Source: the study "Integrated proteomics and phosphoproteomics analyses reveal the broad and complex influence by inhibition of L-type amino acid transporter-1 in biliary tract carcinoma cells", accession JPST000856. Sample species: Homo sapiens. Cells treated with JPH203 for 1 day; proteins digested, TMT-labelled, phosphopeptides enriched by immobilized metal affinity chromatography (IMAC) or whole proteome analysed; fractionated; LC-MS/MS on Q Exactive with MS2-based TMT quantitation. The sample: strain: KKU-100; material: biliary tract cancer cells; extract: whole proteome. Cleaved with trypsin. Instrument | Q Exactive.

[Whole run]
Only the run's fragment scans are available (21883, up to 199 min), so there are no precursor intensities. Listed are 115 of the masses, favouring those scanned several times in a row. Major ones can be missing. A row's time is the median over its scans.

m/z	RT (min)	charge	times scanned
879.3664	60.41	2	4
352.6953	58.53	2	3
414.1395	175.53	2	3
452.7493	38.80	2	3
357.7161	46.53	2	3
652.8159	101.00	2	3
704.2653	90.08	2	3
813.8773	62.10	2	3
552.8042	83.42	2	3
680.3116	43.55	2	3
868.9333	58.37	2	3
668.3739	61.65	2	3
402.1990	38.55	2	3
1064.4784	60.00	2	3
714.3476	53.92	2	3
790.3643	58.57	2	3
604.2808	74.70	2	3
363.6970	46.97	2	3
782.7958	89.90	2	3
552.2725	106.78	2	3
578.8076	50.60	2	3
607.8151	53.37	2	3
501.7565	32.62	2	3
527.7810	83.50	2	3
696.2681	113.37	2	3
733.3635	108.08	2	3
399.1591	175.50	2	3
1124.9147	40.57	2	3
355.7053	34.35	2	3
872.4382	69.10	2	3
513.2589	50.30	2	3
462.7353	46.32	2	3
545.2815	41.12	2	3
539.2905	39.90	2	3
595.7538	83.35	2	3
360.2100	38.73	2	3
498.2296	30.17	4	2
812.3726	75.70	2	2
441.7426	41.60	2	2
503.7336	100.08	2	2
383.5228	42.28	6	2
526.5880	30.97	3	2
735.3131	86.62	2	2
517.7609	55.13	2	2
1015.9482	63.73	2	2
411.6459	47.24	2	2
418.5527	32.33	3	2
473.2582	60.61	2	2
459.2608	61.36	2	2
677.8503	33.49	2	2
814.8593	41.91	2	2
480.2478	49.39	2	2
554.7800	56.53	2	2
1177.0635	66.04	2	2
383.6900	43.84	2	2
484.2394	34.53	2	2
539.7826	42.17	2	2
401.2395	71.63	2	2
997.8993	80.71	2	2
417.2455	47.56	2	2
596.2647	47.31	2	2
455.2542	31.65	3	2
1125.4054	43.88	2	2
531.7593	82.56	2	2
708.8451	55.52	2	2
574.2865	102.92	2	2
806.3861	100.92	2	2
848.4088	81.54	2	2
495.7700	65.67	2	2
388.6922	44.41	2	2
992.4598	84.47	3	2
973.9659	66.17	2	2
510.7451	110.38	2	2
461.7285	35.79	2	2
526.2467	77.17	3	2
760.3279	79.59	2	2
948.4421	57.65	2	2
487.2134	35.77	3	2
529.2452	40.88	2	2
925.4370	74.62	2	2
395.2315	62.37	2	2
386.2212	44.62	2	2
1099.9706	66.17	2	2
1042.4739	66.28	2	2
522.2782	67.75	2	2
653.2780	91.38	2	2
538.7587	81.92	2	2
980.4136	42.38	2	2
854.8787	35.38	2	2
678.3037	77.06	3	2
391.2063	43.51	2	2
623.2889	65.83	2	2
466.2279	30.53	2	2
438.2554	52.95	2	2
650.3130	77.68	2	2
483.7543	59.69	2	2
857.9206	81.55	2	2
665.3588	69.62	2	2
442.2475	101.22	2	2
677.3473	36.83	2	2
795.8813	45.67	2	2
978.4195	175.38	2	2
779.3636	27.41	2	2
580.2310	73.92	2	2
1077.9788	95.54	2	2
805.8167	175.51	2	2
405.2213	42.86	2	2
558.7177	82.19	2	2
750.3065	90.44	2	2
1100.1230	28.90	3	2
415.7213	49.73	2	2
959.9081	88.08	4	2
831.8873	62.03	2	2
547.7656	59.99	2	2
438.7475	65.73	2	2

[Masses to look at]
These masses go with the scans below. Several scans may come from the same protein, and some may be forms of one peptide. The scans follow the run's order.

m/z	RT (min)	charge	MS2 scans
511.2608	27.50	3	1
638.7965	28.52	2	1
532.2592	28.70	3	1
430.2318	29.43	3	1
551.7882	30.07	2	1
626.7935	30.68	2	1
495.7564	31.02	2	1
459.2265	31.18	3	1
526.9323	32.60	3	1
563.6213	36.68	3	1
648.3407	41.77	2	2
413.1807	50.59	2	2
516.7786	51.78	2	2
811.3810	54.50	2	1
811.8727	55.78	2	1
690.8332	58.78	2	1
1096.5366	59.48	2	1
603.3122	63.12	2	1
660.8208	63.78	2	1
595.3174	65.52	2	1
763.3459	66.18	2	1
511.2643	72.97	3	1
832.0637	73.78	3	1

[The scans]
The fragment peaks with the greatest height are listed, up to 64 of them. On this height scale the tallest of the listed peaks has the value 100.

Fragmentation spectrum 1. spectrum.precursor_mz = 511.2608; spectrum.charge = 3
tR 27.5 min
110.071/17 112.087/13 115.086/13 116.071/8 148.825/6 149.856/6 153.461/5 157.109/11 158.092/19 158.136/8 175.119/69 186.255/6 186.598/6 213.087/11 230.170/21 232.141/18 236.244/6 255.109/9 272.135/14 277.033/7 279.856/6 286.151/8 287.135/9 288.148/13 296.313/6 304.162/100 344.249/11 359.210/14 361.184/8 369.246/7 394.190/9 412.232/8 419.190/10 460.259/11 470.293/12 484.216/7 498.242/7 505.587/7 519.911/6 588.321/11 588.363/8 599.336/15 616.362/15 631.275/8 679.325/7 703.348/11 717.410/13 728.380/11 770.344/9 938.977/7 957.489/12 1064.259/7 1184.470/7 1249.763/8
Proposed peptide: [TMT6plex]-RTEEPDRDER, secure, 99%
Source protein: Luc7-like protein 3 (LUC7L3, O95232)
Interpreted peaks:
110.071/17(none) 112.087/13(imm. R-NH3) 115.086/13(none) 116.071/8(none) 148.825/6(none) 149.856/6(none) 153.461/5(none) 157.109/11(y1-H2O) 158.092/19(y1-NH3) 158.136/8(none) 175.119/69(y1) 186.255/6(none) 186.598/6(none) 213.087/11(int. PD) 230.170/21(whole tag) 232.141/18(none) 236.244/6(none) 255.109/9(none) 272.135/14(int. DR) 277.033/7(none) 279.856/6(none) 286.151/8(y2-H2O) 287.135/9(y2-NH3) 288.148/13(y4^2) 296.313/6(none) 304.162/100(y2) 344.249/11(none) 359.210/14(none) 361.184/8(none) 369.246/7(none) 394.190/9(y6^2) 412.232/8(none) 419.190/10(y3) 460.259/11(none) 470.293/12(b2-NH3) 484.216/7(int. PDRD) 498.242/7(none) 505.587/7(precursor-NH3^3) 519.911/6(none) 588.321/11(none) 588.363/8(a3) 599.336/15(b3-NH3) 616.362/15(b3) 631.275/8(none) 679.325/7(b9^2) 703.348/11(none) 717.410/13(none) 728.380/11(b4-NH3) 770.344/9(y6-NH3) 938.977/7(none) 957.489/12(b6) 1064.259/7(none) 1184.470/7(none) 1249.763/8(none)

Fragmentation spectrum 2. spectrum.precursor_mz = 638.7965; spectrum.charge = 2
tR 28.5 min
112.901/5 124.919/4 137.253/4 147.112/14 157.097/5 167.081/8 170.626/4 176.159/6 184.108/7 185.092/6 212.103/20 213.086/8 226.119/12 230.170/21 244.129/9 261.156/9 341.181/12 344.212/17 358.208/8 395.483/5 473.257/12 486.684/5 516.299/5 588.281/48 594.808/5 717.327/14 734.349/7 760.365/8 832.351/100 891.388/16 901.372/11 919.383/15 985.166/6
Proposed peptide: no reliable match

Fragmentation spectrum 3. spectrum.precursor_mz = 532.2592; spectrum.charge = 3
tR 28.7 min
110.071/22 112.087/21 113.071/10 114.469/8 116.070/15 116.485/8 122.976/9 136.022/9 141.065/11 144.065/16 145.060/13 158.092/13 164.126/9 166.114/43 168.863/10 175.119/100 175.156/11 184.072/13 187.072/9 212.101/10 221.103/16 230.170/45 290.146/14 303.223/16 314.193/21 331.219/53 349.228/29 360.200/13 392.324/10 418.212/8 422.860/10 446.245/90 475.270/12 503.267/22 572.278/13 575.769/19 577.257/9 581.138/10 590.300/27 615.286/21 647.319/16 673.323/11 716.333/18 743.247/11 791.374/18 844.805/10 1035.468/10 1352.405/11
Proposed peptide: [TMT6plex]-TN[Deamidated]GSGSGATGEDRR, probable, 95%
Source protein: F-box only protein 38 (FBXO38, Q6PIJ6)
Interpreted peaks:
110.071/22(none) 112.087/21(imm. R-NH3) 113.071/10(none) 114.469/8(none) 116.070/15(none) 116.485/8(none) 122.976/9(none) 136.022/9(none) 141.065/11(none) 144.065/16(none) 145.060/13(int. GS) 158.092/13(y1-NH3) 164.126/9(none) 166.114/43(y2^2) 168.863/10(none) 175.119/100(y1) 175.156/11(none) 184.072/13(none) 187.072/9(int. GE) 212.101/10(none) 221.103/16(none) 230.170/45(whole tag) 290.146/14(none) 303.223/16(a1) 314.193/21(y2-NH3) 331.219/53(b1) 349.228/29(none) 360.200/13(none) 392.324/10(none) 418.212/8(none) 422.860/10(none) 446.245/90(b2) 475.270/12(a3) 503.267/22(b3) 572.278/13(none) 575.769/19(none) 577.257/9(none) 581.138/10(none) 590.300/27(b4) 615.286/21(y5-NH3) 647.319/16(b5) 673.323/11(none) 716.333/18(none) 743.247/11(none) 791.374/18(b7) 844.805/10(none) 1035.468/10(none) 1352.405/11(none)

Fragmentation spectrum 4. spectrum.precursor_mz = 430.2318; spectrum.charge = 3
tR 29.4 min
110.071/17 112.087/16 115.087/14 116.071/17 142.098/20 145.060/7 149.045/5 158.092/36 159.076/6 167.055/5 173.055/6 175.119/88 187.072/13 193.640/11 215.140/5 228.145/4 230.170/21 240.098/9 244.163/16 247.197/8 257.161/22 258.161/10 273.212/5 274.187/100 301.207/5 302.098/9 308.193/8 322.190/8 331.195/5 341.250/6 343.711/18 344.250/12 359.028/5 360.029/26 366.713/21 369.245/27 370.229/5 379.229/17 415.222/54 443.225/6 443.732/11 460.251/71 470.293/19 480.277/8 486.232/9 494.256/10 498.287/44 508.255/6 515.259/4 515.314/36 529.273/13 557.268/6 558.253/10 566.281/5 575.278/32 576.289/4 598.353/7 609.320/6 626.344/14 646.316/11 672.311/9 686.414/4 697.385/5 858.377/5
Proposed peptide: [TMT6plex]-REQAN[Deamidated]GEVR, secure, 99%
Source protein: CREB-binding protein (CREBBP, Q92793) (or a close relative)
Interpreted peaks:
110.071/17(none) 112.087/16(imm. R-NH3) 115.087/14(none) 116.071/17(none) 142.098/20(none) 145.060/7(int. N[Deamidated]G-CO) 149.045/5(none) 158.092/36(y1-NH3) 159.076/6(int. AN[Deamidated]-CO) 167.055/5(none) 173.055/6(int. N[Deamidated]G) 175.119/88(y1) 187.072/13(int. AN[Deamidated]) 193.640/11(b1^2) 215.140/5(none) 228.145/4(none) 230.170/21(whole tag) 240.098/9(none) 244.163/16(none) 247.197/8(none) 257.161/22(y2-NH3) 258.161/10(b2^2) 273.212/5(none) 274.187/100(y2) 301.207/5(none) 302.098/9(int. N[Deamidated]GE) 308.193/8(none) 322.190/8(b3^2) 331.195/5(none) 341.250/6(none) 343.711/18(none) 344.250/12(none) 359.028/5(none) 360.029/26(none) 366.713/21(none) 369.245/27(none) 370.229/5(none) 379.229/17(none) 415.222/54(b5^2) 443.225/6(y4-NH3) 443.732/11(b6^2) 460.251/71(y4) 470.293/19(none) 480.277/8(none) 486.232/9(none) 494.256/10(none) 498.287/44(b2-NH3) 508.255/6(b7^2) 515.259/4(none) 515.314/36(b2) 529.273/13(none) 557.268/6(y5-H2O) 558.253/10(y5-NH3) 566.281/5(none) 575.278/32(y5) 576.289/4(none) 598.353/7(none) 609.320/6(none) 626.344/14(b3-NH3) 646.316/11(y6) 672.311/9(none) 686.414/4(none) 697.385/5(b4-NH3) 858.377/5(none)

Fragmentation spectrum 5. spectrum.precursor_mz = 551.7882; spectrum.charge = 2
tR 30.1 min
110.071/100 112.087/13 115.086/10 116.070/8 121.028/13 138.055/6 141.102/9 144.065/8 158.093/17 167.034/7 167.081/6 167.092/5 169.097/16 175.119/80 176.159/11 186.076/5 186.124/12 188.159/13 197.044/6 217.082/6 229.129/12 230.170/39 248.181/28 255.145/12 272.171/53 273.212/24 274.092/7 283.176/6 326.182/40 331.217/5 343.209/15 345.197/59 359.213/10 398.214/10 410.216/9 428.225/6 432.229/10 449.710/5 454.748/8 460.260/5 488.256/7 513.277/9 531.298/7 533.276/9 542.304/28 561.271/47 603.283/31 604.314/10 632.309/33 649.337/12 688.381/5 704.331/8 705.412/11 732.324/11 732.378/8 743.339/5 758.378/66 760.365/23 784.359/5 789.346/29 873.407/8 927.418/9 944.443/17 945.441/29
Proposed peptide: [TMT6plex]-N[Deamidated]SEAQPAR, secure, 99%
Source protein: Sterol regulatory element-binding protein cleavage-activating protein (SCAP, Q12770)
Interpreted peaks:
110.071/100(none) 112.087/13(imm. R-NH3) 115.086/10(none) 116.070/8(none) 121.028/13(none) 138.055/6(none) 141.102/9(none) 144.065/8(none) 158.093/17(y1-NH3) 167.034/7(none) 167.081/6(none) 167.092/5(none) 169.097/16(none) 175.119/80(y1) 176.159/11(none) 186.076/5(none) 186.124/12(none) 188.159/13(none) 197.044/6(none) 217.082/6(none) 229.129/12(y2-NH3) 230.170/39(whole tag) 248.181/28(none) 255.145/12(none) 272.171/53(none) 273.212/24(none) 274.092/7(none) 283.176/6(none) 326.182/40(y3-NH3) 331.217/5(none) 343.209/15(y3) 345.197/59(b1) 359.213/10(none) 398.214/10(none) 410.216/9(none) 428.225/6(none) 432.229/10(b2) 449.710/5(none) 454.748/8(none) 460.260/5(none) 488.256/7(none) 513.277/9(none) 531.298/7(none) 533.276/9(a3) 542.304/28(y5) 561.271/47(b3) 603.283/31(none) 604.314/10(a4) 632.309/33(b4) 649.337/12(none) 688.381/5(none) 704.331/8(none) 705.412/11(none) 732.324/11(none) 732.378/8(none) 743.339/5(b5-NH3) 758.378/66(y7) 760.365/23(b5) 784.359/5(none) 789.346/29(none) 873.407/8(none) 927.418/9(none) 944.443/17(none) 945.441/29(none)

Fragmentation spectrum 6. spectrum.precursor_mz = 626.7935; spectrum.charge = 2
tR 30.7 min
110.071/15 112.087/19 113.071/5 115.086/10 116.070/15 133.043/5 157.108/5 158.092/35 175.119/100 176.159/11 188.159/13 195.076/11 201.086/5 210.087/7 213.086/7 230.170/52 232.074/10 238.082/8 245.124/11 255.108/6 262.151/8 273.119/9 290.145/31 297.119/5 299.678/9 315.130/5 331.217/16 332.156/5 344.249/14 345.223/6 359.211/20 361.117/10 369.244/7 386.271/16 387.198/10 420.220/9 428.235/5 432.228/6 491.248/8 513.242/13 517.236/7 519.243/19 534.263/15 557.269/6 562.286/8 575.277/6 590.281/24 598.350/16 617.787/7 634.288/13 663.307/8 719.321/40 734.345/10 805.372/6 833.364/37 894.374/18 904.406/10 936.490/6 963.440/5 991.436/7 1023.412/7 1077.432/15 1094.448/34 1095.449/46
Proposed peptide: [TMT6plex]-EC[Carbamidomethyl]AENASSR, secure, 99%
Source protein: E3 ubiquitin-protein ligase RNFT1 (RNFT1, Q5M7Z0)
Interpreted peaks:
110.071/15(none) 112.087/19(imm. R-NH3) 113.071/5(none) 115.086/10(none) 116.070/15(none) 133.043/5(imm. C(cam)) 157.108/5(y1-H2O) 158.092/35(y1-NH3) 175.119/100(y1) 176.159/11(none) 188.159/13(none) 195.076/11(none) 201.086/5(int. AE) 210.087/7(none) 213.086/7(none) 230.170/52(whole tag) 232.074/10(int. C[Carbamidomethyl]A) 238.082/8(none) 245.124/11(y2-NH3) 255.108/6(int. NAS-H2O) 262.151/8(y2) 273.119/9(int. NAS) 290.145/31(none) 297.119/5(int. AEN-H2O) 299.678/9(none) 315.130/5(int. AEN) 331.217/16(a1) 332.156/5(y6^2) 344.249/14(none) 345.223/6(none) 359.211/20(b1) 361.117/10(int. C[Carbamidomethyl]AE) 369.244/7(none) 386.271/16(none) 387.198/10(none) 420.220/9(y4) 428.235/5(none) 432.228/6(none) 491.248/8(a2) 513.242/13(none) 517.236/7(y5-NH3) 519.243/19(b2) 534.263/15(y5) 557.269/6(none) 562.286/8(a3) 575.277/6(none) 590.281/24(b3) 598.350/16(none) 617.787/7(precursor-H2O^2) 634.288/13(none) 663.307/8(y6) 719.321/40(b4) 734.345/10(y7) 805.372/6(a5) 833.364/37(b5) 894.374/18(y8) 904.406/10(b6) 936.490/6(none) 963.440/5(a7) 991.436/7(b7) 1023.412/7(none) 1077.432/15(none) 1094.448/34(none) 1095.449/46(none)

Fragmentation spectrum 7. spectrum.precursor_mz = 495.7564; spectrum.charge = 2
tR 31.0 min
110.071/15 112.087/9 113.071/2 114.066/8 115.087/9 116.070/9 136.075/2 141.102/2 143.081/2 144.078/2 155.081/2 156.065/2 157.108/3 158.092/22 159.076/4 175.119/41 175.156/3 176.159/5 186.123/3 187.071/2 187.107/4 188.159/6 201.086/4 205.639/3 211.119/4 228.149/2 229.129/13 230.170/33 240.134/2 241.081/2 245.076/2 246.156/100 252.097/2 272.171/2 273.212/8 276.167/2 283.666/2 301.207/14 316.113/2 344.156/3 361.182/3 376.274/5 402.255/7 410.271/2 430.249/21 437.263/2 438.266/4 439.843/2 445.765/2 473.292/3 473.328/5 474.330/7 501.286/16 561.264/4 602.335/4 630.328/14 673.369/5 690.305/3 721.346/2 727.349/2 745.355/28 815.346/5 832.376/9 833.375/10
Proposed peptide: [TMT6plex]-AEAEDAR, secure, 99%
Source protein: C-Jun-amino-terminal kinase-interacting protein 4 (SPAG9, O60271) (or a close relative)
Interpreted peaks:
110.071/15(none) 112.087/9(imm. R-NH3) 113.071/2(none) 114.066/8(none) 115.087/9(none) 116.070/9(none) 136.075/2(none) 141.102/2(none) 143.081/2(none) 144.078/2(none) 155.081/2(none) 156.065/2(none) 157.108/3(y1-H2O) 158.092/22(y1-NH3) 159.076/4(int. DA-CO) 175.119/41(y1) 175.156/3(none) 176.159/5(none) 186.123/3(none) 187.071/2(int. DA) 187.107/4(none) 188.159/6(none) 201.086/4(int. EA) 205.639/3(none) 211.119/4(none) 228.149/2(none) 229.129/13(y2-NH3) 230.170/33(whole tag) 240.134/2(none) 241.081/2(none) 245.076/2(int. ED) 246.156/100(y2) 252.097/2(none) 272.171/2(none) 273.212/8(a1) 276.167/2(none) 283.666/2(none) 301.207/14(b1) 316.113/2(int. AED) 344.156/3(y3-NH3) 361.182/3(y3) 376.274/5(none) 402.255/7(a2) 410.271/2(none) 430.249/21(b2) 437.263/2(none) 438.266/4(none) 439.843/2(none) 445.765/2(none) 473.292/3(a3) 473.328/5(none) 474.330/7(none) 501.286/16(b3) 561.264/4(y5) 602.335/4(a4) 630.328/14(b4) 673.369/5(none) 690.305/3(y6) 721.346/2(none) 727.349/2(b5-H2O) 745.355/28(b5) 815.346/5(none) 832.376/9(none) 833.375/10(none)

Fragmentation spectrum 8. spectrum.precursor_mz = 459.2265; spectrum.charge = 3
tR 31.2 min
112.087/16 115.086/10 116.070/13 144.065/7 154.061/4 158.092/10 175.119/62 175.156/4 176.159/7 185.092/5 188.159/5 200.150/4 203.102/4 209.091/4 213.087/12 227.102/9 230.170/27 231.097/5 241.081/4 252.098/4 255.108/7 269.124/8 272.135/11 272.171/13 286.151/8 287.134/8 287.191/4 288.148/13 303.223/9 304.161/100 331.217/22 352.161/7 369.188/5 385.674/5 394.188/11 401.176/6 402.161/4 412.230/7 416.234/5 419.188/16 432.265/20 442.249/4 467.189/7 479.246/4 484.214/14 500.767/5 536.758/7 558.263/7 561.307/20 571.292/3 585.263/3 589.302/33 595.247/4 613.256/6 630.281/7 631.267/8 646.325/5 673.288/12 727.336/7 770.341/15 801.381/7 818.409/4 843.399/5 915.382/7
Against scan 1, this peptide measures about 156.10 Da lighter. Recurring here: scan 1's y1, y2, y3, y4^2 and y6^2. Moved by the same mass: scan 1's b6 to 801.38 (b5 here).
Proposed peptide: [TMT6plex]-TEEPDRDER, secure, 99%
Source protein: Luc7-like protein 3 (LUC7L3, O95232)
Interpreted peaks:
112.087/16(imm. R-NH3) 115.086/10(none) 116.070/13(none) 144.065/7(none) 154.061/4(none) 158.092/10(y1-NH3) 175.119/62(y1) 175.156/4(none) 176.159/7(none) 185.092/5(int. PD-CO) 188.159/5(none) 200.150/4(none) 203.102/4(none) 209.091/4(int. EP-H2O) 213.087/12(int. PD) 227.102/9(int. EP) 230.170/27(whole tag) 231.097/5(none) 241.081/4(none) 252.098/4(none) 255.108/7(none) 269.124/8(none) 272.135/11(int. DR) 272.171/13(none) 286.151/8(y2-H2O) 287.134/8(y2-NH3) 287.191/4(none) 288.148/13(y4^2) 303.223/9(a1) 304.161/100(y2) 331.217/22(b1) 352.161/7(none) 369.188/5(int. PDR) 385.674/5(y6-NH3^2) 394.188/11(y6^2) 401.176/6(y3-H2O) 402.161/4(y3-NH3) 412.230/7(none) 416.234/5(none) 419.188/16(y3) 432.265/20(a2) 442.249/4(b2-H2O) 467.189/7(none) 479.246/4(b6^2) 484.214/14(int. PDRD) 500.767/5(none) 536.758/7(b7^2) 558.263/7(y4-NH3) 561.307/20(a3) 571.292/3(b3-H2O) 585.263/3(none) 589.302/33(b3) 595.247/4(none) 613.256/6(int. PDRDE) 630.281/7(none) 631.267/8(none) 646.325/5(none) 673.288/12(y5-NH3) 727.336/7(none) 770.341/15(y6-NH3) 801.381/7(b5) 818.409/4(none) 843.399/5(none) 915.382/7(none)

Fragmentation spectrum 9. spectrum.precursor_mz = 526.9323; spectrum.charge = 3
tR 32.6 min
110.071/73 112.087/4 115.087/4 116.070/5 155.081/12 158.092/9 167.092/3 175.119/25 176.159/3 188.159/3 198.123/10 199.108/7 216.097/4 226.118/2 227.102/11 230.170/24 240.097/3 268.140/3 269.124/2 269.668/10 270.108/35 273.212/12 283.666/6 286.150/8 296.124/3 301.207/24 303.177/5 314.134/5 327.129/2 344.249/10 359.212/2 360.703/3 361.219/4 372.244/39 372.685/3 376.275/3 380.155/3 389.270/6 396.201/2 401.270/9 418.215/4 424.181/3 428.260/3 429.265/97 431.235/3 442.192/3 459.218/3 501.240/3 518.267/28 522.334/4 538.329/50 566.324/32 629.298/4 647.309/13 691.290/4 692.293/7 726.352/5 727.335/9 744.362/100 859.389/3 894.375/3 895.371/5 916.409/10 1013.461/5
Proposed peptide: [TMT6plex]-AAGHPGDPESQQR, secure, 99%
Source protein: Talin-1 (TLN1, Q9Y490)
Interpreted peaks:
110.071/73(imm. H) 112.087/4(imm. R-NH3) 115.087/4(none) 116.070/5(none) 155.081/12(int. PG) 158.092/9(y1-NH3) 167.092/3(none) 175.119/25(y1) 176.159/3(none) 188.159/3(none) 198.123/10(none) 199.108/7(int. PE-CO) 216.097/4(int. SQ) 226.118/2(none) 227.102/11(int. PE) 230.170/24(whole tag) 240.097/3(none) 268.140/3(none) 269.124/2(none) 269.668/10(none) 270.108/35(int. PGD) 273.212/12(a1) 283.666/6(b4^2) 286.150/8(y2-NH3) 296.124/3(int. PES-H2O) 301.207/24(b1) 303.177/5(y2) 314.134/5(int. PES) 327.129/2(none) 344.249/10(a2) 359.212/2(none) 360.703/3(b6^2) 361.219/4(none) 372.244/39(b2) 372.685/3(y6^2) 376.275/3(none) 380.155/3(none) 389.270/6(none) 396.201/2(none) 401.270/9(a3) 418.215/4(b7^2) 424.181/3(none) 428.260/3(none) 429.265/97(b3) 431.235/3(y3) 442.192/3(int. PESQ) 459.218/3(none) 501.240/3(y4-NH3) 518.267/28(y4) 522.334/4(none) 538.329/50(a4) 566.324/32(b4) 629.298/4(y5-H2O) 647.309/13(y5) 691.290/4(none) 692.293/7(none) 726.352/5(y6-H2O) 727.335/9(y6-NH3) 744.362/100(y6) 859.389/3(y7) 894.375/3(none) 895.371/5(none) 916.409/10(y8) 1013.461/5(y9)

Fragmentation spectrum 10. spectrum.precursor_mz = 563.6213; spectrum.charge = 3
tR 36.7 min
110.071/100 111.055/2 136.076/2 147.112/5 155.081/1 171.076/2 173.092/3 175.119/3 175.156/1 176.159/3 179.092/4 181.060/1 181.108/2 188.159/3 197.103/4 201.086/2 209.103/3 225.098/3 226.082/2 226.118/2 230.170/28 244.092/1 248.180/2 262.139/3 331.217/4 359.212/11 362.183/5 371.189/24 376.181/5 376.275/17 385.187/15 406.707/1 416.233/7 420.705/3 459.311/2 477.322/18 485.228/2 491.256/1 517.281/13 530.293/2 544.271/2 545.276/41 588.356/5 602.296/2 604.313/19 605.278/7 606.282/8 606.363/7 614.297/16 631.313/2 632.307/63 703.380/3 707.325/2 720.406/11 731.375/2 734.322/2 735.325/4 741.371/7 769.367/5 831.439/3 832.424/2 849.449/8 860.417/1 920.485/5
Proposed peptide: [TMT6plex]-EGESHAENETK[TMT6plex], secure, 99%
Source protein: Caveolae-associated protein 2 (CAVIN2, O95810)
Interpreted peaks:
110.071/100(imm. H) 111.055/2(none) 136.076/2(none) 147.112/5(none) 155.081/1(none) 171.076/2(none) 173.092/3(int. AE-CO) 175.119/3(none) 175.156/1(none) 176.159/3(none) 179.092/4(none) 181.060/1(none) 181.108/2(int. HA-CO) 188.159/3(none) 197.103/4(int. SH-CO) 201.086/2(int. AE) 209.103/3(int. HA) 225.098/3(int. SH) 226.082/2(int. EN-H2O) 226.118/2(none) 230.170/28(whole tag) 244.092/1(int. EN) 248.180/2(none) 262.139/3(none) 331.217/4(a1) 359.212/11(b1) 362.183/5(none) 371.189/24(none) 376.181/5(b5-H2O^2) 376.275/17(y1) 385.187/15(b5^2) 406.707/1(none) 416.233/7(b2) 420.705/3(b6^2) 459.311/2(y2-H2O) 477.322/18(y2) 485.228/2(b7^2) 491.256/1(none) 517.281/13(a3) 530.293/2(none) 544.271/2(none) 545.276/41(b3) 588.356/5(y3-H2O) 602.296/2(none) 604.313/19(a4) 605.278/7(none) 606.282/8(none) 606.363/7(y3) 614.297/16(b4-H2O) 631.313/2(none) 632.307/63(b4) 703.380/3(y4-NH3) 707.325/2(none) 720.406/11(y4) 731.375/2(none) 734.322/2(none) 735.325/4(none) 741.371/7(a5) 769.367/5(b5) 831.439/3(y5-H2O) 832.424/2(y5-NH3) 849.449/8(y5) 860.417/1(none) 920.485/5(y6)

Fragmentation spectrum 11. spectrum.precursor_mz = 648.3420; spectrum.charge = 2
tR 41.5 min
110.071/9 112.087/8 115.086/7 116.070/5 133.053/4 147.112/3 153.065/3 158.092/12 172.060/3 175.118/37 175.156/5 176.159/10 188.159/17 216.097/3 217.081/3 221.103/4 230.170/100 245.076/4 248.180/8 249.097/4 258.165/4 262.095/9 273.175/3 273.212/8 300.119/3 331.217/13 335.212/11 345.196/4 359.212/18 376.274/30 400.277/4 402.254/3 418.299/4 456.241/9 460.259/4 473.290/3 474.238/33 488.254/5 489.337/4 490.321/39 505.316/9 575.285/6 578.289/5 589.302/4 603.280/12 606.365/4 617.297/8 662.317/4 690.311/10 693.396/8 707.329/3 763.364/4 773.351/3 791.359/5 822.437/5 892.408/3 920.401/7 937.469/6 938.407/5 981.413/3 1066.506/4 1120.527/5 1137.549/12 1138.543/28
Proposed peptide: [TMT6plex]-EDESTEK[TMT6plex], secure, 99%
Source protein: E3 ubiquitin-protein ligase RAD18 (RAD18, Q9NS91)
Interpreted peaks:
110.071/9(none) 112.087/8(none) 115.086/7(none) 116.070/5(none) 133.053/4(none) 147.112/3(none) 153.065/3(none) 158.092/12(none) 172.060/3(none) 175.118/37(none) 175.156/5(none) 176.159/10(none) 188.159/17(none) 216.097/3(none) 217.081/3(none) 221.103/4(none) 230.170/100(whole tag) 245.076/4(none) 248.180/8(none) 249.097/4(none) 258.165/4(none) 262.095/9(none) 273.175/3(none) 273.212/8(none) 300.119/3(none) 331.217/13(a1) 335.212/11(none) 345.196/4(none) 359.212/18(b1) 376.274/30(y1) 400.277/4(none) 402.254/3(none) 418.299/4(none) 456.241/9(none) 460.259/4(none) 473.290/3(none) 474.238/33(b2) 488.254/5(none) 489.337/4(none) 490.321/39(none) 505.316/9(y2) 575.285/6(a3) 578.289/5(none) 589.302/4(none) 603.280/12(b3) 606.365/4(y3) 617.297/8(none) 662.317/4(a4) 690.311/10(b4) 693.396/8(y4) 707.329/3(none) 763.364/4(a5) 773.351/3(b5-H2O) 791.359/5(b5) 822.437/5(y5) 892.408/3(a6) 920.401/7(b6) 937.469/6(y6) 938.407/5(none) 981.413/3(none) 1066.506/4(none) 1120.527/5(none) 1137.549/12(none) 1138.543/28(none)

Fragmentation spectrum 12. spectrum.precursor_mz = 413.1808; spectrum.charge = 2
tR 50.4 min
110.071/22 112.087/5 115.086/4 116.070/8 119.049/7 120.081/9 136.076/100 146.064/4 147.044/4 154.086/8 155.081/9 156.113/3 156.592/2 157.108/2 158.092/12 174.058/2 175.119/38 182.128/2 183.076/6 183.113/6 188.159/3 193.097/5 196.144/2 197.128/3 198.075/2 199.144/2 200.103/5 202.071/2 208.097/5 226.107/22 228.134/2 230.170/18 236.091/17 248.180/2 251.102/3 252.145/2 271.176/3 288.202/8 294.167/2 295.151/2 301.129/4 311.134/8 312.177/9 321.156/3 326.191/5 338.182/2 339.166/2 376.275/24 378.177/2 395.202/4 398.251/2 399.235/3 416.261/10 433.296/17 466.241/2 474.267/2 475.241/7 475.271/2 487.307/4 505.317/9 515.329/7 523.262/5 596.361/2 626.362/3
Proposed peptide: [Acetyl]-MEGAGYR, secure, 99%
Source protein: TBC1 domain family member 17 (TBC1D17, Q9HA65)
Interpreted peaks:
110.071/22(none) 112.087/5(imm. R-NH3) 115.086/4(none) 116.070/8(none) 119.049/7(none) 120.081/9(none) 136.076/100(imm. Y) 146.064/4(a1) 147.044/4(none) 154.086/8(none) 155.081/9(none) 156.113/3(none) 156.592/2(none) 157.108/2(y1-H2O) 158.092/12(y1-NH3) 174.058/2(b1) 175.119/38(y1) 182.128/2(none) 183.076/6(none) 183.113/6(none) 188.159/3(none) 193.097/5(none) 196.144/2(none) 197.128/3(none) 198.075/2(none) 199.144/2(none) 200.103/5(none) 202.071/2(none) 208.097/5(none) 226.107/22(none) 228.134/2(none) 230.170/18(none) 236.091/17(none) 248.180/2(none) 251.102/3(none) 252.145/2(none) 271.176/3(none) 288.202/8(none) 294.167/2(none) 295.151/2(none) 301.129/4(none) 311.134/8(none) 312.177/9(none) 321.156/3(y2-NH3) 326.191/5(none) 338.182/2(y2) 339.166/2(none) 376.275/24(none) 378.177/2(y3-NH3) 395.202/4(y3) 398.251/2(none) 399.235/3(none) 416.261/10(none) 433.296/17(none) 466.241/2(y4) 474.267/2(none) 475.241/7(none) 475.271/2(none) 487.307/4(none) 505.317/9(none) 515.329/7(none) 523.262/5(y5) 596.361/2(none) 626.362/3(none)

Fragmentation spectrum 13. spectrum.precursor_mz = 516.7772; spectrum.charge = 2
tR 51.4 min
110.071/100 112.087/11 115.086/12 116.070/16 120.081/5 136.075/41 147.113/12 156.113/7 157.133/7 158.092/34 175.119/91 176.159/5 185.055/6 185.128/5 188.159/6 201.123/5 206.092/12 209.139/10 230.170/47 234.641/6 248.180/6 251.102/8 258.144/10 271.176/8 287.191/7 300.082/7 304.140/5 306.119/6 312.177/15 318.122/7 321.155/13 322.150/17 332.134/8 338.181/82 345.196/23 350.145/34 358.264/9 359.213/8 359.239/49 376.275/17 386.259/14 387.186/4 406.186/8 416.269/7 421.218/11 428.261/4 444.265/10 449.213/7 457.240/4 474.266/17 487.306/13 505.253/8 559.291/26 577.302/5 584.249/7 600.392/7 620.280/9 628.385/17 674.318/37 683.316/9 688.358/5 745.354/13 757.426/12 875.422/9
Proposed peptide: [TMT6plex]-DVDN[Deamidated]ALR, probable, 90%
Source protein: Talin-1 (TLN1, Q9Y490)
Interpreted peaks:
110.071/100(none) 112.087/11(imm. R-NH3) 115.086/12(none) 116.070/16(none) 120.081/5(none) 136.075/41(none) 147.113/12(none) 156.113/7(none) 157.133/7(none) 158.092/34(y1-NH3) 175.119/91(y1) 176.159/5(none) 185.055/6(none) 185.128/5(none) 188.159/6(none) 201.123/5(none) 206.092/12(none) 209.139/10(none) 230.170/47(whole tag) 234.641/6(none) 248.180/6(none) 251.102/8(none) 258.144/10(none) 271.176/8(y2-NH3) 287.191/7(none) 300.082/7(none) 304.140/5(none) 306.119/6(none) 312.177/15(none) 318.122/7(none) 321.155/13(none) 322.150/17(none) 332.134/8(none) 338.181/82(none) 345.196/23(b1) 350.145/34(none) 358.264/9(none) 359.213/8(none) 359.239/49(y3) 376.275/17(none) 386.259/14(none) 387.186/4(none) 406.186/8(none) 416.269/7(a2) 421.218/11(none) 428.261/4(none) 444.265/10(b2) 449.213/7(none) 457.240/4(y4-NH3) 474.266/17(y4) 487.306/13(none) 505.253/8(none) 559.291/26(b3) 577.302/5(none) 584.249/7(none) 600.392/7(none) 620.280/9(none) 628.385/17(none) 674.318/37(b4) 683.316/9(none) 688.358/5(y6) 745.354/13(b5) 757.426/12(none) 875.422/9(none)

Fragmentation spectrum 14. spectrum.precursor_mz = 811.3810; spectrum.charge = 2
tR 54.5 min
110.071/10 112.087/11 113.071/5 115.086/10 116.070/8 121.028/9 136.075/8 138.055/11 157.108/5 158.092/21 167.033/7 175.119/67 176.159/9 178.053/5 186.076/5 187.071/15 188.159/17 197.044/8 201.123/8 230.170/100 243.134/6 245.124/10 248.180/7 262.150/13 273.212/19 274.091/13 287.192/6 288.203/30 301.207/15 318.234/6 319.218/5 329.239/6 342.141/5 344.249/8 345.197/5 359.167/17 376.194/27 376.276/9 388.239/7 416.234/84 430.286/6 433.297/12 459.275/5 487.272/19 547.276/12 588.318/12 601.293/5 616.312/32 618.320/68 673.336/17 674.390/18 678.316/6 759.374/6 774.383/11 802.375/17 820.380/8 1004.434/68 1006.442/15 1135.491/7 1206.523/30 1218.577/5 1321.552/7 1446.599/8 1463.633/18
Proposed peptide: [TMT6plex]-ADAEGESDLENSR, secure, 99%
Source protein: Talin-1 (TLN1, Q9Y490)
Interpreted peaks:
110.071/10(none) 112.087/11(imm. R-NH3) 113.071/5(none) 115.086/10(none) 116.070/8(none) 121.028/9(none) 136.075/8(none) 138.055/11(none) 157.108/5(y1-H2O) 158.092/21(y1-NH3) 167.033/7(none) 175.119/67(y1) 176.159/9(none) 178.053/5(none) 186.076/5(none) 187.071/15(int. DA) 188.159/17(none) 197.044/8(none) 201.123/8(none) 230.170/100(whole tag) 243.134/6(int. LE) 245.124/10(y2-NH3) 248.180/7(none) 262.150/13(y2) 273.212/19(a1) 274.091/13(none) 287.192/6(none) 288.203/30(none) 301.207/15(b1) 318.234/6(none) 319.218/5(none) 329.239/6(none) 342.141/5(none) 344.249/8(none) 345.197/5(none) 359.167/17(y3-NH3) 376.194/27(y3) 376.276/9(none) 388.239/7(a2) 416.234/84(b2) 430.286/6(none) 433.297/12(none) 459.275/5(a3) 487.272/19(b3) 547.276/12(none) 588.318/12(a4) 601.293/5(y5-NH3) 616.312/32(b4) 618.320/68(y5) 673.336/17(b5) 674.390/18(none) 678.316/6(none) 759.374/6(none) 774.383/11(a6) 802.375/17(b6) 820.380/8(y7) 1004.434/68(b8) 1006.442/15(y9) 1135.491/7(y10) 1206.523/30(y11) 1218.577/5(none) 1321.552/7(y12) 1446.599/8(none) 1463.633/18(none)

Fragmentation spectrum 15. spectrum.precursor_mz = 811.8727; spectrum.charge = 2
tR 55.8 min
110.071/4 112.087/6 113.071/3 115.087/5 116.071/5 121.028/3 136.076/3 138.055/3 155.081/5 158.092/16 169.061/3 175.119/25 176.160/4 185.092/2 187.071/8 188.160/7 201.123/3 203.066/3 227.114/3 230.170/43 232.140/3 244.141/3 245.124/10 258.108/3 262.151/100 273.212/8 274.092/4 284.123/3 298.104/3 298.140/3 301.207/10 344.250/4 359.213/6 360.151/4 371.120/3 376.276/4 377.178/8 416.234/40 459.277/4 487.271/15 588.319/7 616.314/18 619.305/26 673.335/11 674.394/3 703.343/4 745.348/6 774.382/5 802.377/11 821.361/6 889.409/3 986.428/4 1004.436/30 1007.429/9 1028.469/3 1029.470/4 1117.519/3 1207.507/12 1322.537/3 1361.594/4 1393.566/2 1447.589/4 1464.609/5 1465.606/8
Compared with scan 14, the neutral mass is about 0.98 Da heavier. The peaks in common include scan 14's b2, b3, b4, b5, b6, b8, y1 and y2. Shifted by that mass: scan 14's y3 to 377.18, y5 to 619.31, y7 to 821.36, y9 to 1007.43, y11 to 1207.51.
Proposed peptide: [TMT6plex]-ADAEGESDLEN[Deamidated]SR, secure, 99%
Source protein: Talin-1 (TLN1, Q9Y490)
Interpreted peaks:
110.071/4(none) 112.087/6(imm. R-NH3) 113.071/3(none) 115.087/5(none) 116.071/5(none) 121.028/3(none) 136.076/3(none) 138.055/3(none) 155.081/5(none) 158.092/16(y1-NH3) 169.061/3(none) 175.119/25(y1) 176.160/4(none) 185.092/2(none) 187.071/8(int. DA) 188.160/7(none) 201.123/3(none) 203.066/3(int. SD) 227.114/3(none) 230.170/43(whole tag) 232.140/3(none) 244.141/3(y2-H2O) 245.124/10(y2-NH3) 258.108/3(int. AEG) 262.151/100(y2) 273.212/8(a1) 274.092/4(none) 284.123/3(none) 298.104/3(none) 298.140/3(none) 301.207/10(b1) 344.250/4(none) 359.213/6(none) 360.151/4(y3-NH3) 371.120/3(none) 376.276/4(none) 377.178/8(y3) 416.234/40(b2) 459.277/4(a3) 487.271/15(b3) 588.319/7(a4) 616.314/18(b4) 619.305/26(y5) 673.335/11(b5) 674.394/3(none) 703.343/4(none) 745.348/6(none) 774.382/5(a6) 802.377/11(b6) 821.361/6(y7) 889.409/3(b7) 986.428/4(b8-H2O) 1004.436/30(b8) 1007.429/9(y9) 1028.469/3(none) 1029.470/4(none) 1117.519/3(b9) 1207.507/12(y11) 1322.537/3(y12) 1361.594/4(b11) 1393.566/2(none) 1447.589/4(none) 1464.609/5(none) 1465.606/8(none)

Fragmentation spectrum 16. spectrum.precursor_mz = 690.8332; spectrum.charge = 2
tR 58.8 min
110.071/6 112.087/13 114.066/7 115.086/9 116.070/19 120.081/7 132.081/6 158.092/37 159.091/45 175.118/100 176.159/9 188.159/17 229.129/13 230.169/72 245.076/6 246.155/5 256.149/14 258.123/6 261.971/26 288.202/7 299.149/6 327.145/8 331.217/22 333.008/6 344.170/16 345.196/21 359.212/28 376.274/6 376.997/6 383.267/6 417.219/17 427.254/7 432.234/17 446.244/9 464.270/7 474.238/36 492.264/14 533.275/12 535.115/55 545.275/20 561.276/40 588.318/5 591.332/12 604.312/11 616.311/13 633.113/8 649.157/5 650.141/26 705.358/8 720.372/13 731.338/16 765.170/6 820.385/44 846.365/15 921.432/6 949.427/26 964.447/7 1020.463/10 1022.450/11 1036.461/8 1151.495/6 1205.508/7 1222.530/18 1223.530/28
Proposed peptide: [TMT6plex]-ESSATDEAWR, secure, 99%
Source protein: Nuclear pore complex protein Nup160 (NUP160, Q12769)
Interpreted peaks:
110.071/6(none) 112.087/13(imm. R-NH3) 114.066/7(none) 115.086/9(none) 116.070/19(none) 120.081/7(none) 132.081/6(none) 158.092/37(y1-NH3) 159.091/45(imm. W) 175.118/100(y1) 176.159/9(none) 188.159/17(none) 229.129/13(none) 230.169/72(whole tag) 245.076/6(none) 246.155/5(none) 256.149/14(none) 258.123/6(none) 261.971/26(none) 288.202/7(none) 299.149/6(none) 327.145/8(none) 331.217/22(a1) 333.008/6(none) 344.170/16(y2-NH3) 345.196/21(none) 359.212/28(b1) 376.274/6(none) 376.997/6(none) 383.267/6(none) 417.219/17(none) 427.254/7(none) 432.234/17(y3) 446.244/9(b2) 464.270/7(none) 474.238/36(none) 492.264/14(none) 533.275/12(b3) 535.115/55(none) 545.275/20(none) 561.276/40(y4) 588.318/5(none) 591.332/12(none) 604.312/11(b4) 616.311/13(none) 633.113/8(none) 649.157/5(none) 650.141/26(none) 705.358/8(b5) 720.372/13(none) 731.338/16(none) 765.170/6(none) 820.385/44(b6) 846.365/15(none) 921.432/6(a7) 949.427/26(b7) 964.447/7(none) 1020.463/10(b8) 1022.450/11(y9) 1036.461/8(none) 1151.495/6(none) 1205.508/7(none) 1222.530/18(none) 1223.530/28(none)

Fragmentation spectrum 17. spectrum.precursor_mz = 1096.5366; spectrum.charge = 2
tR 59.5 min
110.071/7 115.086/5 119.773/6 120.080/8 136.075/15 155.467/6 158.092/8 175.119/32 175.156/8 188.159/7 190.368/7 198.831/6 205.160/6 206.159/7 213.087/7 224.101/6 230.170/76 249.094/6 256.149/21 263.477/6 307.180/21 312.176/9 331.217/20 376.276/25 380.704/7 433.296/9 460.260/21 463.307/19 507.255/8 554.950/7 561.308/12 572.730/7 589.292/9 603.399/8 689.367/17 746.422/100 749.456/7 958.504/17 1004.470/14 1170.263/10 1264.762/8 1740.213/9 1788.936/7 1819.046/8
Proposed peptide: [TMT6plex]-TETQAEDTEPDPGESK[TMT6plex], secure, 99%
Source protein: CREB-binding protein (CREBBP, Q92793)
Interpreted peaks:
110.071/7(none) 115.086/5(none) 119.773/6(none) 120.080/8(none) 136.075/15(none) 155.467/6(none) 158.092/8(none) 175.119/32(none) 175.156/8(none) 188.159/7(none) 190.368/7(none) 198.831/6(none) 205.160/6(none) 206.159/7(none) 213.087/7(none) 224.101/6(none) 230.170/76(whole tag) 249.094/6(none) 256.149/21(none) 263.477/6(none) 307.180/21(none) 312.176/9(none) 331.217/20(b1) 376.276/25(y1) 380.704/7(none) 433.296/9(none) 460.260/21(b2) 463.307/19(y2) 507.255/8(none) 554.950/7(none) 561.308/12(b3) 572.730/7(none) 589.292/9(none) 603.399/8(none) 689.367/17(b4) 746.422/100(y5) 749.456/7(none) 958.504/17(y7) 1004.470/14(b7) 1170.263/10(none) 1264.762/8(none) 1740.213/9(none) 1788.936/7(none) 1819.046/8(none)

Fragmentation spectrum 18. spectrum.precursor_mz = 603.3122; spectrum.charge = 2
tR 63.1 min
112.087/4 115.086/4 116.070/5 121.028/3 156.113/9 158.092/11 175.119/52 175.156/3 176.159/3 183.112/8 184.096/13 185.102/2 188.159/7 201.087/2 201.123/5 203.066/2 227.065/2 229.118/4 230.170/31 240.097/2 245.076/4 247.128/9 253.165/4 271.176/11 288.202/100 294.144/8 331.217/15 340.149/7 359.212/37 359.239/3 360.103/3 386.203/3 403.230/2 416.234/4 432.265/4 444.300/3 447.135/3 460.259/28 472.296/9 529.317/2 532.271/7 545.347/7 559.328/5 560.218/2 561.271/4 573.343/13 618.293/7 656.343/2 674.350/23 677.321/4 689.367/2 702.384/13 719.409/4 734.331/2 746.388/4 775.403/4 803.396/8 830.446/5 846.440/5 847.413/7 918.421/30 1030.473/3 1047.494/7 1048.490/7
Proposed peptide: [TMT6plex]-ELSDEDIR, secure, 99%
Source protein: Cytochrome P450 4F11 (CYP4F11, Q9HBI6) (or a close relative)
Interpreted peaks:
112.087/4(imm. R-NH3) 115.086/4(none) 116.070/5(none) 121.028/3(none) 156.113/9(none) 158.092/11(y1-NH3) 175.119/52(y1) 175.156/3(none) 176.159/3(none) 183.112/8(int. LS-H2O) 184.096/13(none) 185.102/2(none) 188.159/7(none) 201.087/2(none) 201.123/5(int. LS) 203.066/2(int. SD) 227.065/2(int. DE-H2O) 229.118/4(int. DI) 230.170/31(whole tag) 240.097/2(none) 245.076/4(int. DE) 247.128/9(none) 253.165/4(none) 271.176/11(y2-NH3) 288.202/100(y2) 294.144/8(none) 331.217/15(a1) 340.149/7(none) 359.212/37(b1) 359.239/3(none) 360.103/3(int. DED) 386.203/3(y3-NH3) 403.230/2(y3) 416.234/4(none) 432.265/4(none) 444.300/3(a2) 447.135/3(int. SDED) 460.259/28(none) 472.296/9(b2) 529.317/2(none) 532.271/7(y4) 545.347/7(none) 559.328/5(b3) 560.218/2(none) 561.271/4(none) 573.343/13(none) 618.293/7(none) 656.343/2(b4-H2O) 674.350/23(b4) 677.321/4(none) 689.367/2(none) 702.384/13(none) 719.409/4(none) 734.331/2(y6) 746.388/4(none) 775.403/4(a5) 803.396/8(b5) 830.446/5(none) 846.440/5(none) 847.413/7(y7) 918.421/30(b6) 1030.473/3(none) 1047.494/7(none) 1048.490/7(none)

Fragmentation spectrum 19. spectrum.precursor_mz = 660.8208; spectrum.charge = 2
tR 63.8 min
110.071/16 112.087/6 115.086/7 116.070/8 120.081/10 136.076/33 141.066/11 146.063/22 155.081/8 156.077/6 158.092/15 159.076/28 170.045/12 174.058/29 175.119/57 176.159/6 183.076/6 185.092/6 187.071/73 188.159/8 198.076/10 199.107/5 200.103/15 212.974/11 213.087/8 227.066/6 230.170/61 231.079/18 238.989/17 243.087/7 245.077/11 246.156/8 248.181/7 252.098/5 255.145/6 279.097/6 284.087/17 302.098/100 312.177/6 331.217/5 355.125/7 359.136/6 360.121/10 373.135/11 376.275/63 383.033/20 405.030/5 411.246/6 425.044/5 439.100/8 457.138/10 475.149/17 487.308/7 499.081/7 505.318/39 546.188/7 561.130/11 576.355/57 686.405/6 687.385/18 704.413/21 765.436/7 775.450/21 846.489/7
Proposed peptide: [Acetyl]-MGEDAAQAEK[TMT6plex], secure, 99%
Source protein: Caveolae-associated protein 2 (CAVIN2, O95810)
Interpreted peaks:
110.071/16(none) 112.087/6(none) 115.086/7(none) 116.070/8(none) 120.081/10(none) 136.076/33(none) 141.066/11(none) 146.063/22(a1) 155.081/8(none) 156.077/6(none) 158.092/15(none) 159.076/28(none) 170.045/12(none) 174.058/29(b1) 175.119/57(none) 176.159/6(none) 183.076/6(none) 185.092/6(none) 187.071/73(none) 188.159/8(none) 198.076/10(none) 199.107/5(none) 200.103/15(none) 212.974/11(none) 213.087/8(none) 227.066/6(none) 230.170/61(whole tag) 231.079/18(b2) 238.989/17(none) 243.087/7(none) 245.077/11(none) 246.156/8(none) 248.181/7(none) 252.098/5(none) 255.145/6(none) 279.097/6(none) 284.087/17(int. GED-H2O) 302.098/100(int. GED) 312.177/6(none) 331.217/5(none) 355.125/7(none) 359.136/6(none) 360.121/10(b3) 373.135/11(int. GEDA) 376.275/63(y1) 383.033/20(none) 405.030/5(none) 411.246/6(none) 425.044/5(none) 439.100/8(none) 457.138/10(b4-H2O) 475.149/17(b4) 487.308/7(y2-H2O) 499.081/7(none) 505.318/39(y2) 546.188/7(b5) 561.130/11(none) 576.355/57(y3) 686.405/6(y4-H2O) 687.385/18(y4-NH3) 704.413/21(y4) 765.436/7(none) 775.450/21(y5) 846.489/7(y6)

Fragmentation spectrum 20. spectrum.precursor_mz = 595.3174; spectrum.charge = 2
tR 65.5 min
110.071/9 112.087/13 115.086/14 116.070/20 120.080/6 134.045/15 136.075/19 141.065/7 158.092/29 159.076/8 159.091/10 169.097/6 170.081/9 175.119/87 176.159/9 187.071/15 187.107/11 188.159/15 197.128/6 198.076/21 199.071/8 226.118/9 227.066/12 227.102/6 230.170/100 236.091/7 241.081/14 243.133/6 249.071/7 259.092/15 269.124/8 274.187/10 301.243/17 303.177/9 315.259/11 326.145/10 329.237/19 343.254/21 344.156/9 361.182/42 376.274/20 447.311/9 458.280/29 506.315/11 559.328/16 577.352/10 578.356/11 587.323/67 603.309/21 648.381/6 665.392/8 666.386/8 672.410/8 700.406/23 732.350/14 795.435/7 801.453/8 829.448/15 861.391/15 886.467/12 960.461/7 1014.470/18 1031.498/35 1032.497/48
Proposed peptide: [TMT6plex]-VEELEGER, secure, 99%
Source protein: Mitotic spindle assembly checkpoint protein MAD1 (MAD1L1, Q9Y6D9)
Interpreted peaks:
110.071/9(none) 112.087/13(imm. R-NH3) 115.086/14(none) 116.070/20(none) 120.080/6(none) 134.045/15(none) 136.075/19(none) 141.065/7(none) 158.092/29(y1-NH3) 159.076/8(none) 159.091/10(none) 169.097/6(none) 170.081/9(none) 175.119/87(y1) 176.159/9(none) 187.071/15(none) 187.107/11(none) 188.159/15(none) 197.128/6(none) 198.076/21(none) 199.071/8(none) 226.118/9(none) 227.066/12(none) 227.102/6(none) 230.170/100(whole tag) 236.091/7(none) 241.081/14(none) 243.133/6(none) 249.071/7(none) 259.092/15(none) 269.124/8(none) 274.187/10(none) 301.243/17(a1) 303.177/9(none) 315.259/11(none) 326.145/10(none) 329.237/19(b1) 343.254/21(none) 344.156/9(y3-NH3) 361.182/42(y3) 376.274/20(none) 447.311/9(none) 458.280/29(b2) 506.315/11(none) 559.328/16(a3) 577.352/10(none) 578.356/11(none) 587.323/67(b3) 603.309/21(y5) 648.381/6(none) 665.392/8(none) 666.386/8(none) 672.410/8(a4) 700.406/23(b4) 732.350/14(y6) 795.435/7(none) 801.453/8(a5) 829.448/15(b5) 861.391/15(y7) 886.467/12(b6) 960.461/7(none) 1014.470/18(none) 1031.498/35(none) 1032.497/48(none)

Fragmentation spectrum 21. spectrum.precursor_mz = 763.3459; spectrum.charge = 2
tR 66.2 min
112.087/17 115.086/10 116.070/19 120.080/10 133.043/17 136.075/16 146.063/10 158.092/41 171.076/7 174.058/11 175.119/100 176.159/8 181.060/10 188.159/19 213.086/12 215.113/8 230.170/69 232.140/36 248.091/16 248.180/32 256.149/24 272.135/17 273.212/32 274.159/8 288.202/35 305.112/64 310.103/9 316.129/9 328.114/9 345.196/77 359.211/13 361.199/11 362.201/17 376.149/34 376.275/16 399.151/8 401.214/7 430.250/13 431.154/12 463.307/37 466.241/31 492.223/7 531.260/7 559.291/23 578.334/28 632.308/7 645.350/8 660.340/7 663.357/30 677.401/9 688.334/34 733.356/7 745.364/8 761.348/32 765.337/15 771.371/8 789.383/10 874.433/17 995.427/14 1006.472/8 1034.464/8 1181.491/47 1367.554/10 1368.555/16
Proposed peptide: [TMT6plex]-N[Deamidated]GETELC[Carbamidomethyl]MEGR, secure, 99%
Source protein: Activator of 90 kDa heat shock protein ATPase homolog 1 (AHSA1, O95433)
Interpreted peaks:
112.087/17(imm. R-NH3) 115.086/10(none) 116.070/19(none) 120.080/10(none) 133.043/17(imm. C(cam)) 136.075/16(none) 146.063/10(none) 158.092/41(y1-NH3) 171.076/7(none) 174.058/11(none) 175.119/100(y1) 176.159/8(none) 181.060/10(none) 188.159/19(none) 213.086/12(none) 215.113/8(y2-NH3) 230.170/69(whole tag) 232.140/36(y2) 248.091/16(none) 248.180/32(none) 256.149/24(none) 272.135/17(none) 273.212/32(none) 274.159/8(none) 288.202/35(none) 305.112/64(none) 310.103/9(none) 316.129/9(none) 328.114/9(none) 345.196/77(b1) 359.211/13(none) 361.199/11(none) 362.201/17(none) 376.149/34(none) 376.275/16(none) 399.151/8(none) 401.214/7(none) 430.250/13(none) 431.154/12(none) 463.307/37(none) 466.241/31(none) 492.223/7(y4) 531.260/7(b3) 559.291/23(none) 578.334/28(none) 632.308/7(b4) 645.350/8(none) 660.340/7(none) 663.357/30(none) 677.401/9(none) 688.334/34(none) 733.356/7(a5) 745.364/8(none) 761.348/32(b5) 765.337/15(y6) 771.371/8(none) 789.383/10(none) 874.433/17(b6) 995.427/14(y8) 1006.472/8(a7) 1034.464/8(b7) 1181.491/47(y10) 1367.554/10(none) 1368.555/16(none)

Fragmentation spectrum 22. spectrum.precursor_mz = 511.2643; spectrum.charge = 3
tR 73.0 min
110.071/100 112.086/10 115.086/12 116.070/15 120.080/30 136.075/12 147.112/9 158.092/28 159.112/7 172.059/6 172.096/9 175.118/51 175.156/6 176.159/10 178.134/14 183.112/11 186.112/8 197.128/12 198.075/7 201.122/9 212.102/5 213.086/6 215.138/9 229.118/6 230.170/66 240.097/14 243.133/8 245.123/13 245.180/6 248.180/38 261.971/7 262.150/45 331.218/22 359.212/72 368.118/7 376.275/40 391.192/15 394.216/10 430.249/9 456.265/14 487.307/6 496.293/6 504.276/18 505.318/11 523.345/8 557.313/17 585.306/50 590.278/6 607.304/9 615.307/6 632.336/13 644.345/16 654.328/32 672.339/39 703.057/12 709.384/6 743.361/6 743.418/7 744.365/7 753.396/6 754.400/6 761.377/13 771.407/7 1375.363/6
Proposed peptide: [TMT6plex]-EPESVEQLESR, secure, 99%
Source protein: Sorting nexin-8 (SNX8, Q9Y5X2)
Interpreted peaks:
110.071/100(none) 112.086/10(imm. R-NH3) 115.086/12(none) 116.070/15(none) 120.080/30(none) 136.075/12(none) 147.112/9(none) 158.092/28(y1-NH3) 159.112/7(none) 172.059/6(none) 172.096/9(none) 175.118/51(y1) 175.156/6(none) 176.159/10(none) 178.134/14(none) 183.112/11(none) 186.112/8(none) 197.128/12(none) 198.075/7(none) 201.122/9(int. VE-CO) 212.102/5(none) 213.086/6(none) 215.138/9(int. LE-CO) 229.118/6(int. VE) 230.170/66(whole tag) 240.097/14(none) 243.133/8(int. LE) 245.123/13(y2-NH3) 245.180/6(none) 248.180/38(none) 261.971/7(none) 262.150/45(y2) 331.218/22(a1) 359.212/72(b1) 368.118/7(none) 376.275/40(none) 391.192/15(y3) 394.216/10(none) 430.249/9(none) 456.265/14(b2) 487.307/6(none) 496.293/6(none) 504.276/18(y4) 505.318/11(none) 523.345/8(none) 557.313/17(a3) 585.306/50(b3) 590.278/6(none) 607.304/9(none) 615.307/6(y5-NH3) 632.336/13(y5) 644.345/16(a4) 654.328/32(b4-H2O) 672.339/39(b4) 703.057/12(none) 709.384/6(none) 743.361/6(y6-H2O) 743.418/7(none) 744.365/7(none) 753.396/6(b5-H2O) 754.400/6(none) 761.377/13(y6) 771.407/7(b5) 1375.363/6(none)

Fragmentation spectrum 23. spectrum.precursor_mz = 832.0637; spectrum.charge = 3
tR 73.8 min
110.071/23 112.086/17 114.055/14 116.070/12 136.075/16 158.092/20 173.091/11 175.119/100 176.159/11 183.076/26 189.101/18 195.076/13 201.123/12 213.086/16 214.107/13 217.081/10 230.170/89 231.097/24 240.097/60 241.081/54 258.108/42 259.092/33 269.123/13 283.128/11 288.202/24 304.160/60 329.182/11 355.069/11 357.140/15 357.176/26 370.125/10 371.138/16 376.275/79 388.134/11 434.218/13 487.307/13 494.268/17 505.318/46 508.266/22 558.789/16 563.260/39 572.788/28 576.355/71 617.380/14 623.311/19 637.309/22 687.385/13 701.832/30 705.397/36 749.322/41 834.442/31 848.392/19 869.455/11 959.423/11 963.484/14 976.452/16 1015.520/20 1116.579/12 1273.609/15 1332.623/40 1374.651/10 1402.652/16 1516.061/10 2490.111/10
Proposed peptide: [TMT6plex]-RLEEEEEEEEEEEAEK[TMT6plex], secure, 99%
Source protein: Cullin-9 (CUL9, Q8IWT3)
Interpreted peaks:
110.071/23(none) 112.086/17(imm. R-NH3) 114.055/14(none) 116.070/12(none) 136.075/16(none) 158.092/20(none) 173.091/11(none) 175.119/100(none) 176.159/11(none) 183.076/26(none) 189.101/18(none) 195.076/13(none) 201.123/12(none) 213.086/16(none) 214.107/13(none) 217.081/10(none) 230.170/89(whole tag) 231.097/24(none) 240.097/60(none) 241.081/54(none) 258.108/42(none) 259.092/33(none) 269.123/13(none) 283.128/11(none) 288.202/24(none) 304.160/60(none) 329.182/11(none) 355.069/11(none) 357.140/15(none) 357.176/26(none) 370.125/10(int. EEE-H2O) 371.138/16(none) 376.275/79(y1) 388.134/11(int. EEE) 434.218/13(none) 487.307/13(y2-H2O) 494.268/17(none) 505.318/46(y2) 508.266/22(b6^2) 558.789/16(none) 563.260/39(none) 572.788/28(b7^2) 576.355/71(y3) 617.380/14(none) 623.311/19(none) 637.309/22(b8^2) 687.385/13(y4-H2O) 701.832/30(b9^2) 705.397/36(y4) 749.322/41(none) 834.442/31(y5) 848.392/19(none) 869.455/11(b5-NH3) 959.423/11(none) 963.484/14(y6) 976.452/16(none) 1015.520/20(b6) 1116.579/12(none) 1273.609/15(b8) 1332.623/40(none) 1374.651/10(a9) 1402.652/16(b9) 1516.061/10(none) 2490.111/10(none)

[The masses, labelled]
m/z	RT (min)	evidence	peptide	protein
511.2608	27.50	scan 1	[TMT6plex]-RTEEPDRDER	LUC7L3
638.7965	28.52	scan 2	unassigned	-
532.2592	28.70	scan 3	[TMT6plex]-TN[Deamidated]GSGSGATGEDRR	FBXO38
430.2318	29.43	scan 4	[TMT6plex]-REQAN[Deamidated]GEVR	CREBBP (or a close relative)
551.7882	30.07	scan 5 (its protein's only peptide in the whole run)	[TMT6plex]-N[Deamidated]SEAQPAR	SCAP (rests on one peptide)
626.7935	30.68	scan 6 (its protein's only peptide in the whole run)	[TMT6plex]-EC[Carbamidomethyl]AENASSR	RNFT1 (rests on one peptide)
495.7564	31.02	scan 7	[TMT6plex]-AEAEDAR	SPAG9 (or a close relative)
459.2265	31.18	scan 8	[TMT6plex]-TEEPDRDER	LUC7L3
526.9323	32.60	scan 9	[TMT6plex]-AAGHPGDPESQQR	TLN1
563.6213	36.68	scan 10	[TMT6plex]-EGESHAENETK[TMT6plex]	CAVIN2
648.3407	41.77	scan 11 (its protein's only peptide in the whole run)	[TMT6plex]-EDESTEK[TMT6plex]	RAD18 (rests on one peptide)
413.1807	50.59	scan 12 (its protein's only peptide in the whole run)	[Acetyl]-MEGAGYR	TBC1D17 (rests on one peptide)
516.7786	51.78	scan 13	[TMT6plex]-DVDN[Deamidated]ALR	TLN1
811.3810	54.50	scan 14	[TMT6plex]-ADAEGESDLENSR	TLN1
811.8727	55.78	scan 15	[TMT6plex]-ADAEGESDLEN[Deamidated]SR	TLN1
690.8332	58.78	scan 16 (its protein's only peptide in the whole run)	[TMT6plex]-ESSATDEAWR	NUP160 (rests on one peptide)
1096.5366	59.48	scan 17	[TMT6plex]-TETQAEDTEPDPGESK[TMT6plex]	CREBBP
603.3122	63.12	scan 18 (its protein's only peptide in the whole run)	[TMT6plex]-ELSDEDIR	CYP4F11 (or a close relative) (rests on one peptide)
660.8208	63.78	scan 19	[Acetyl]-MGEDAAQAEK[TMT6plex]	CAVIN2
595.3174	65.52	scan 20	[TMT6plex]-VEELEGER	MAD1L1
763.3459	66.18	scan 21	[TMT6plex]-N[Deamidated]GETELC[Carbamidomethyl]MEGR	AHSA1
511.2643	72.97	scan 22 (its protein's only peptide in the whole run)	[TMT6plex]-EPESVEQLESR	SNX8 (rests on one peptide)
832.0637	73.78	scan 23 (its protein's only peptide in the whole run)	[TMT6plex]-RLEEEEEEEEEEEAEK[TMT6plex]	CUL9 (rests on one peptide)

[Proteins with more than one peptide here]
- Scans 1 and 8: 2 peptides of Luc7-like protein 3 (LUC7L3, O95232). These scans cover residues 237-246 of its 432 residues.
- Scans 4 and 17: 2 peptides of CREB-binding protein (CREBBP, Q92793). These scans cover residues 370-378 and 999-1014 of its 2442 residues. 1 of the peptides could also come from a close relative.
- Scans 9, 13, 14 and 15: 3 peptides of Talin-1 (TLN1, Q9Y490). These scans cover residues 842-854, 1172-1184 and 1208-1214 of its 2541 residues.
- Scans 10 and 19: 2 peptides of Caveolae-associated protein 2 (CAVIN2, O95810). These scans cover residues 1-10 and 304-314 of its 425 residues.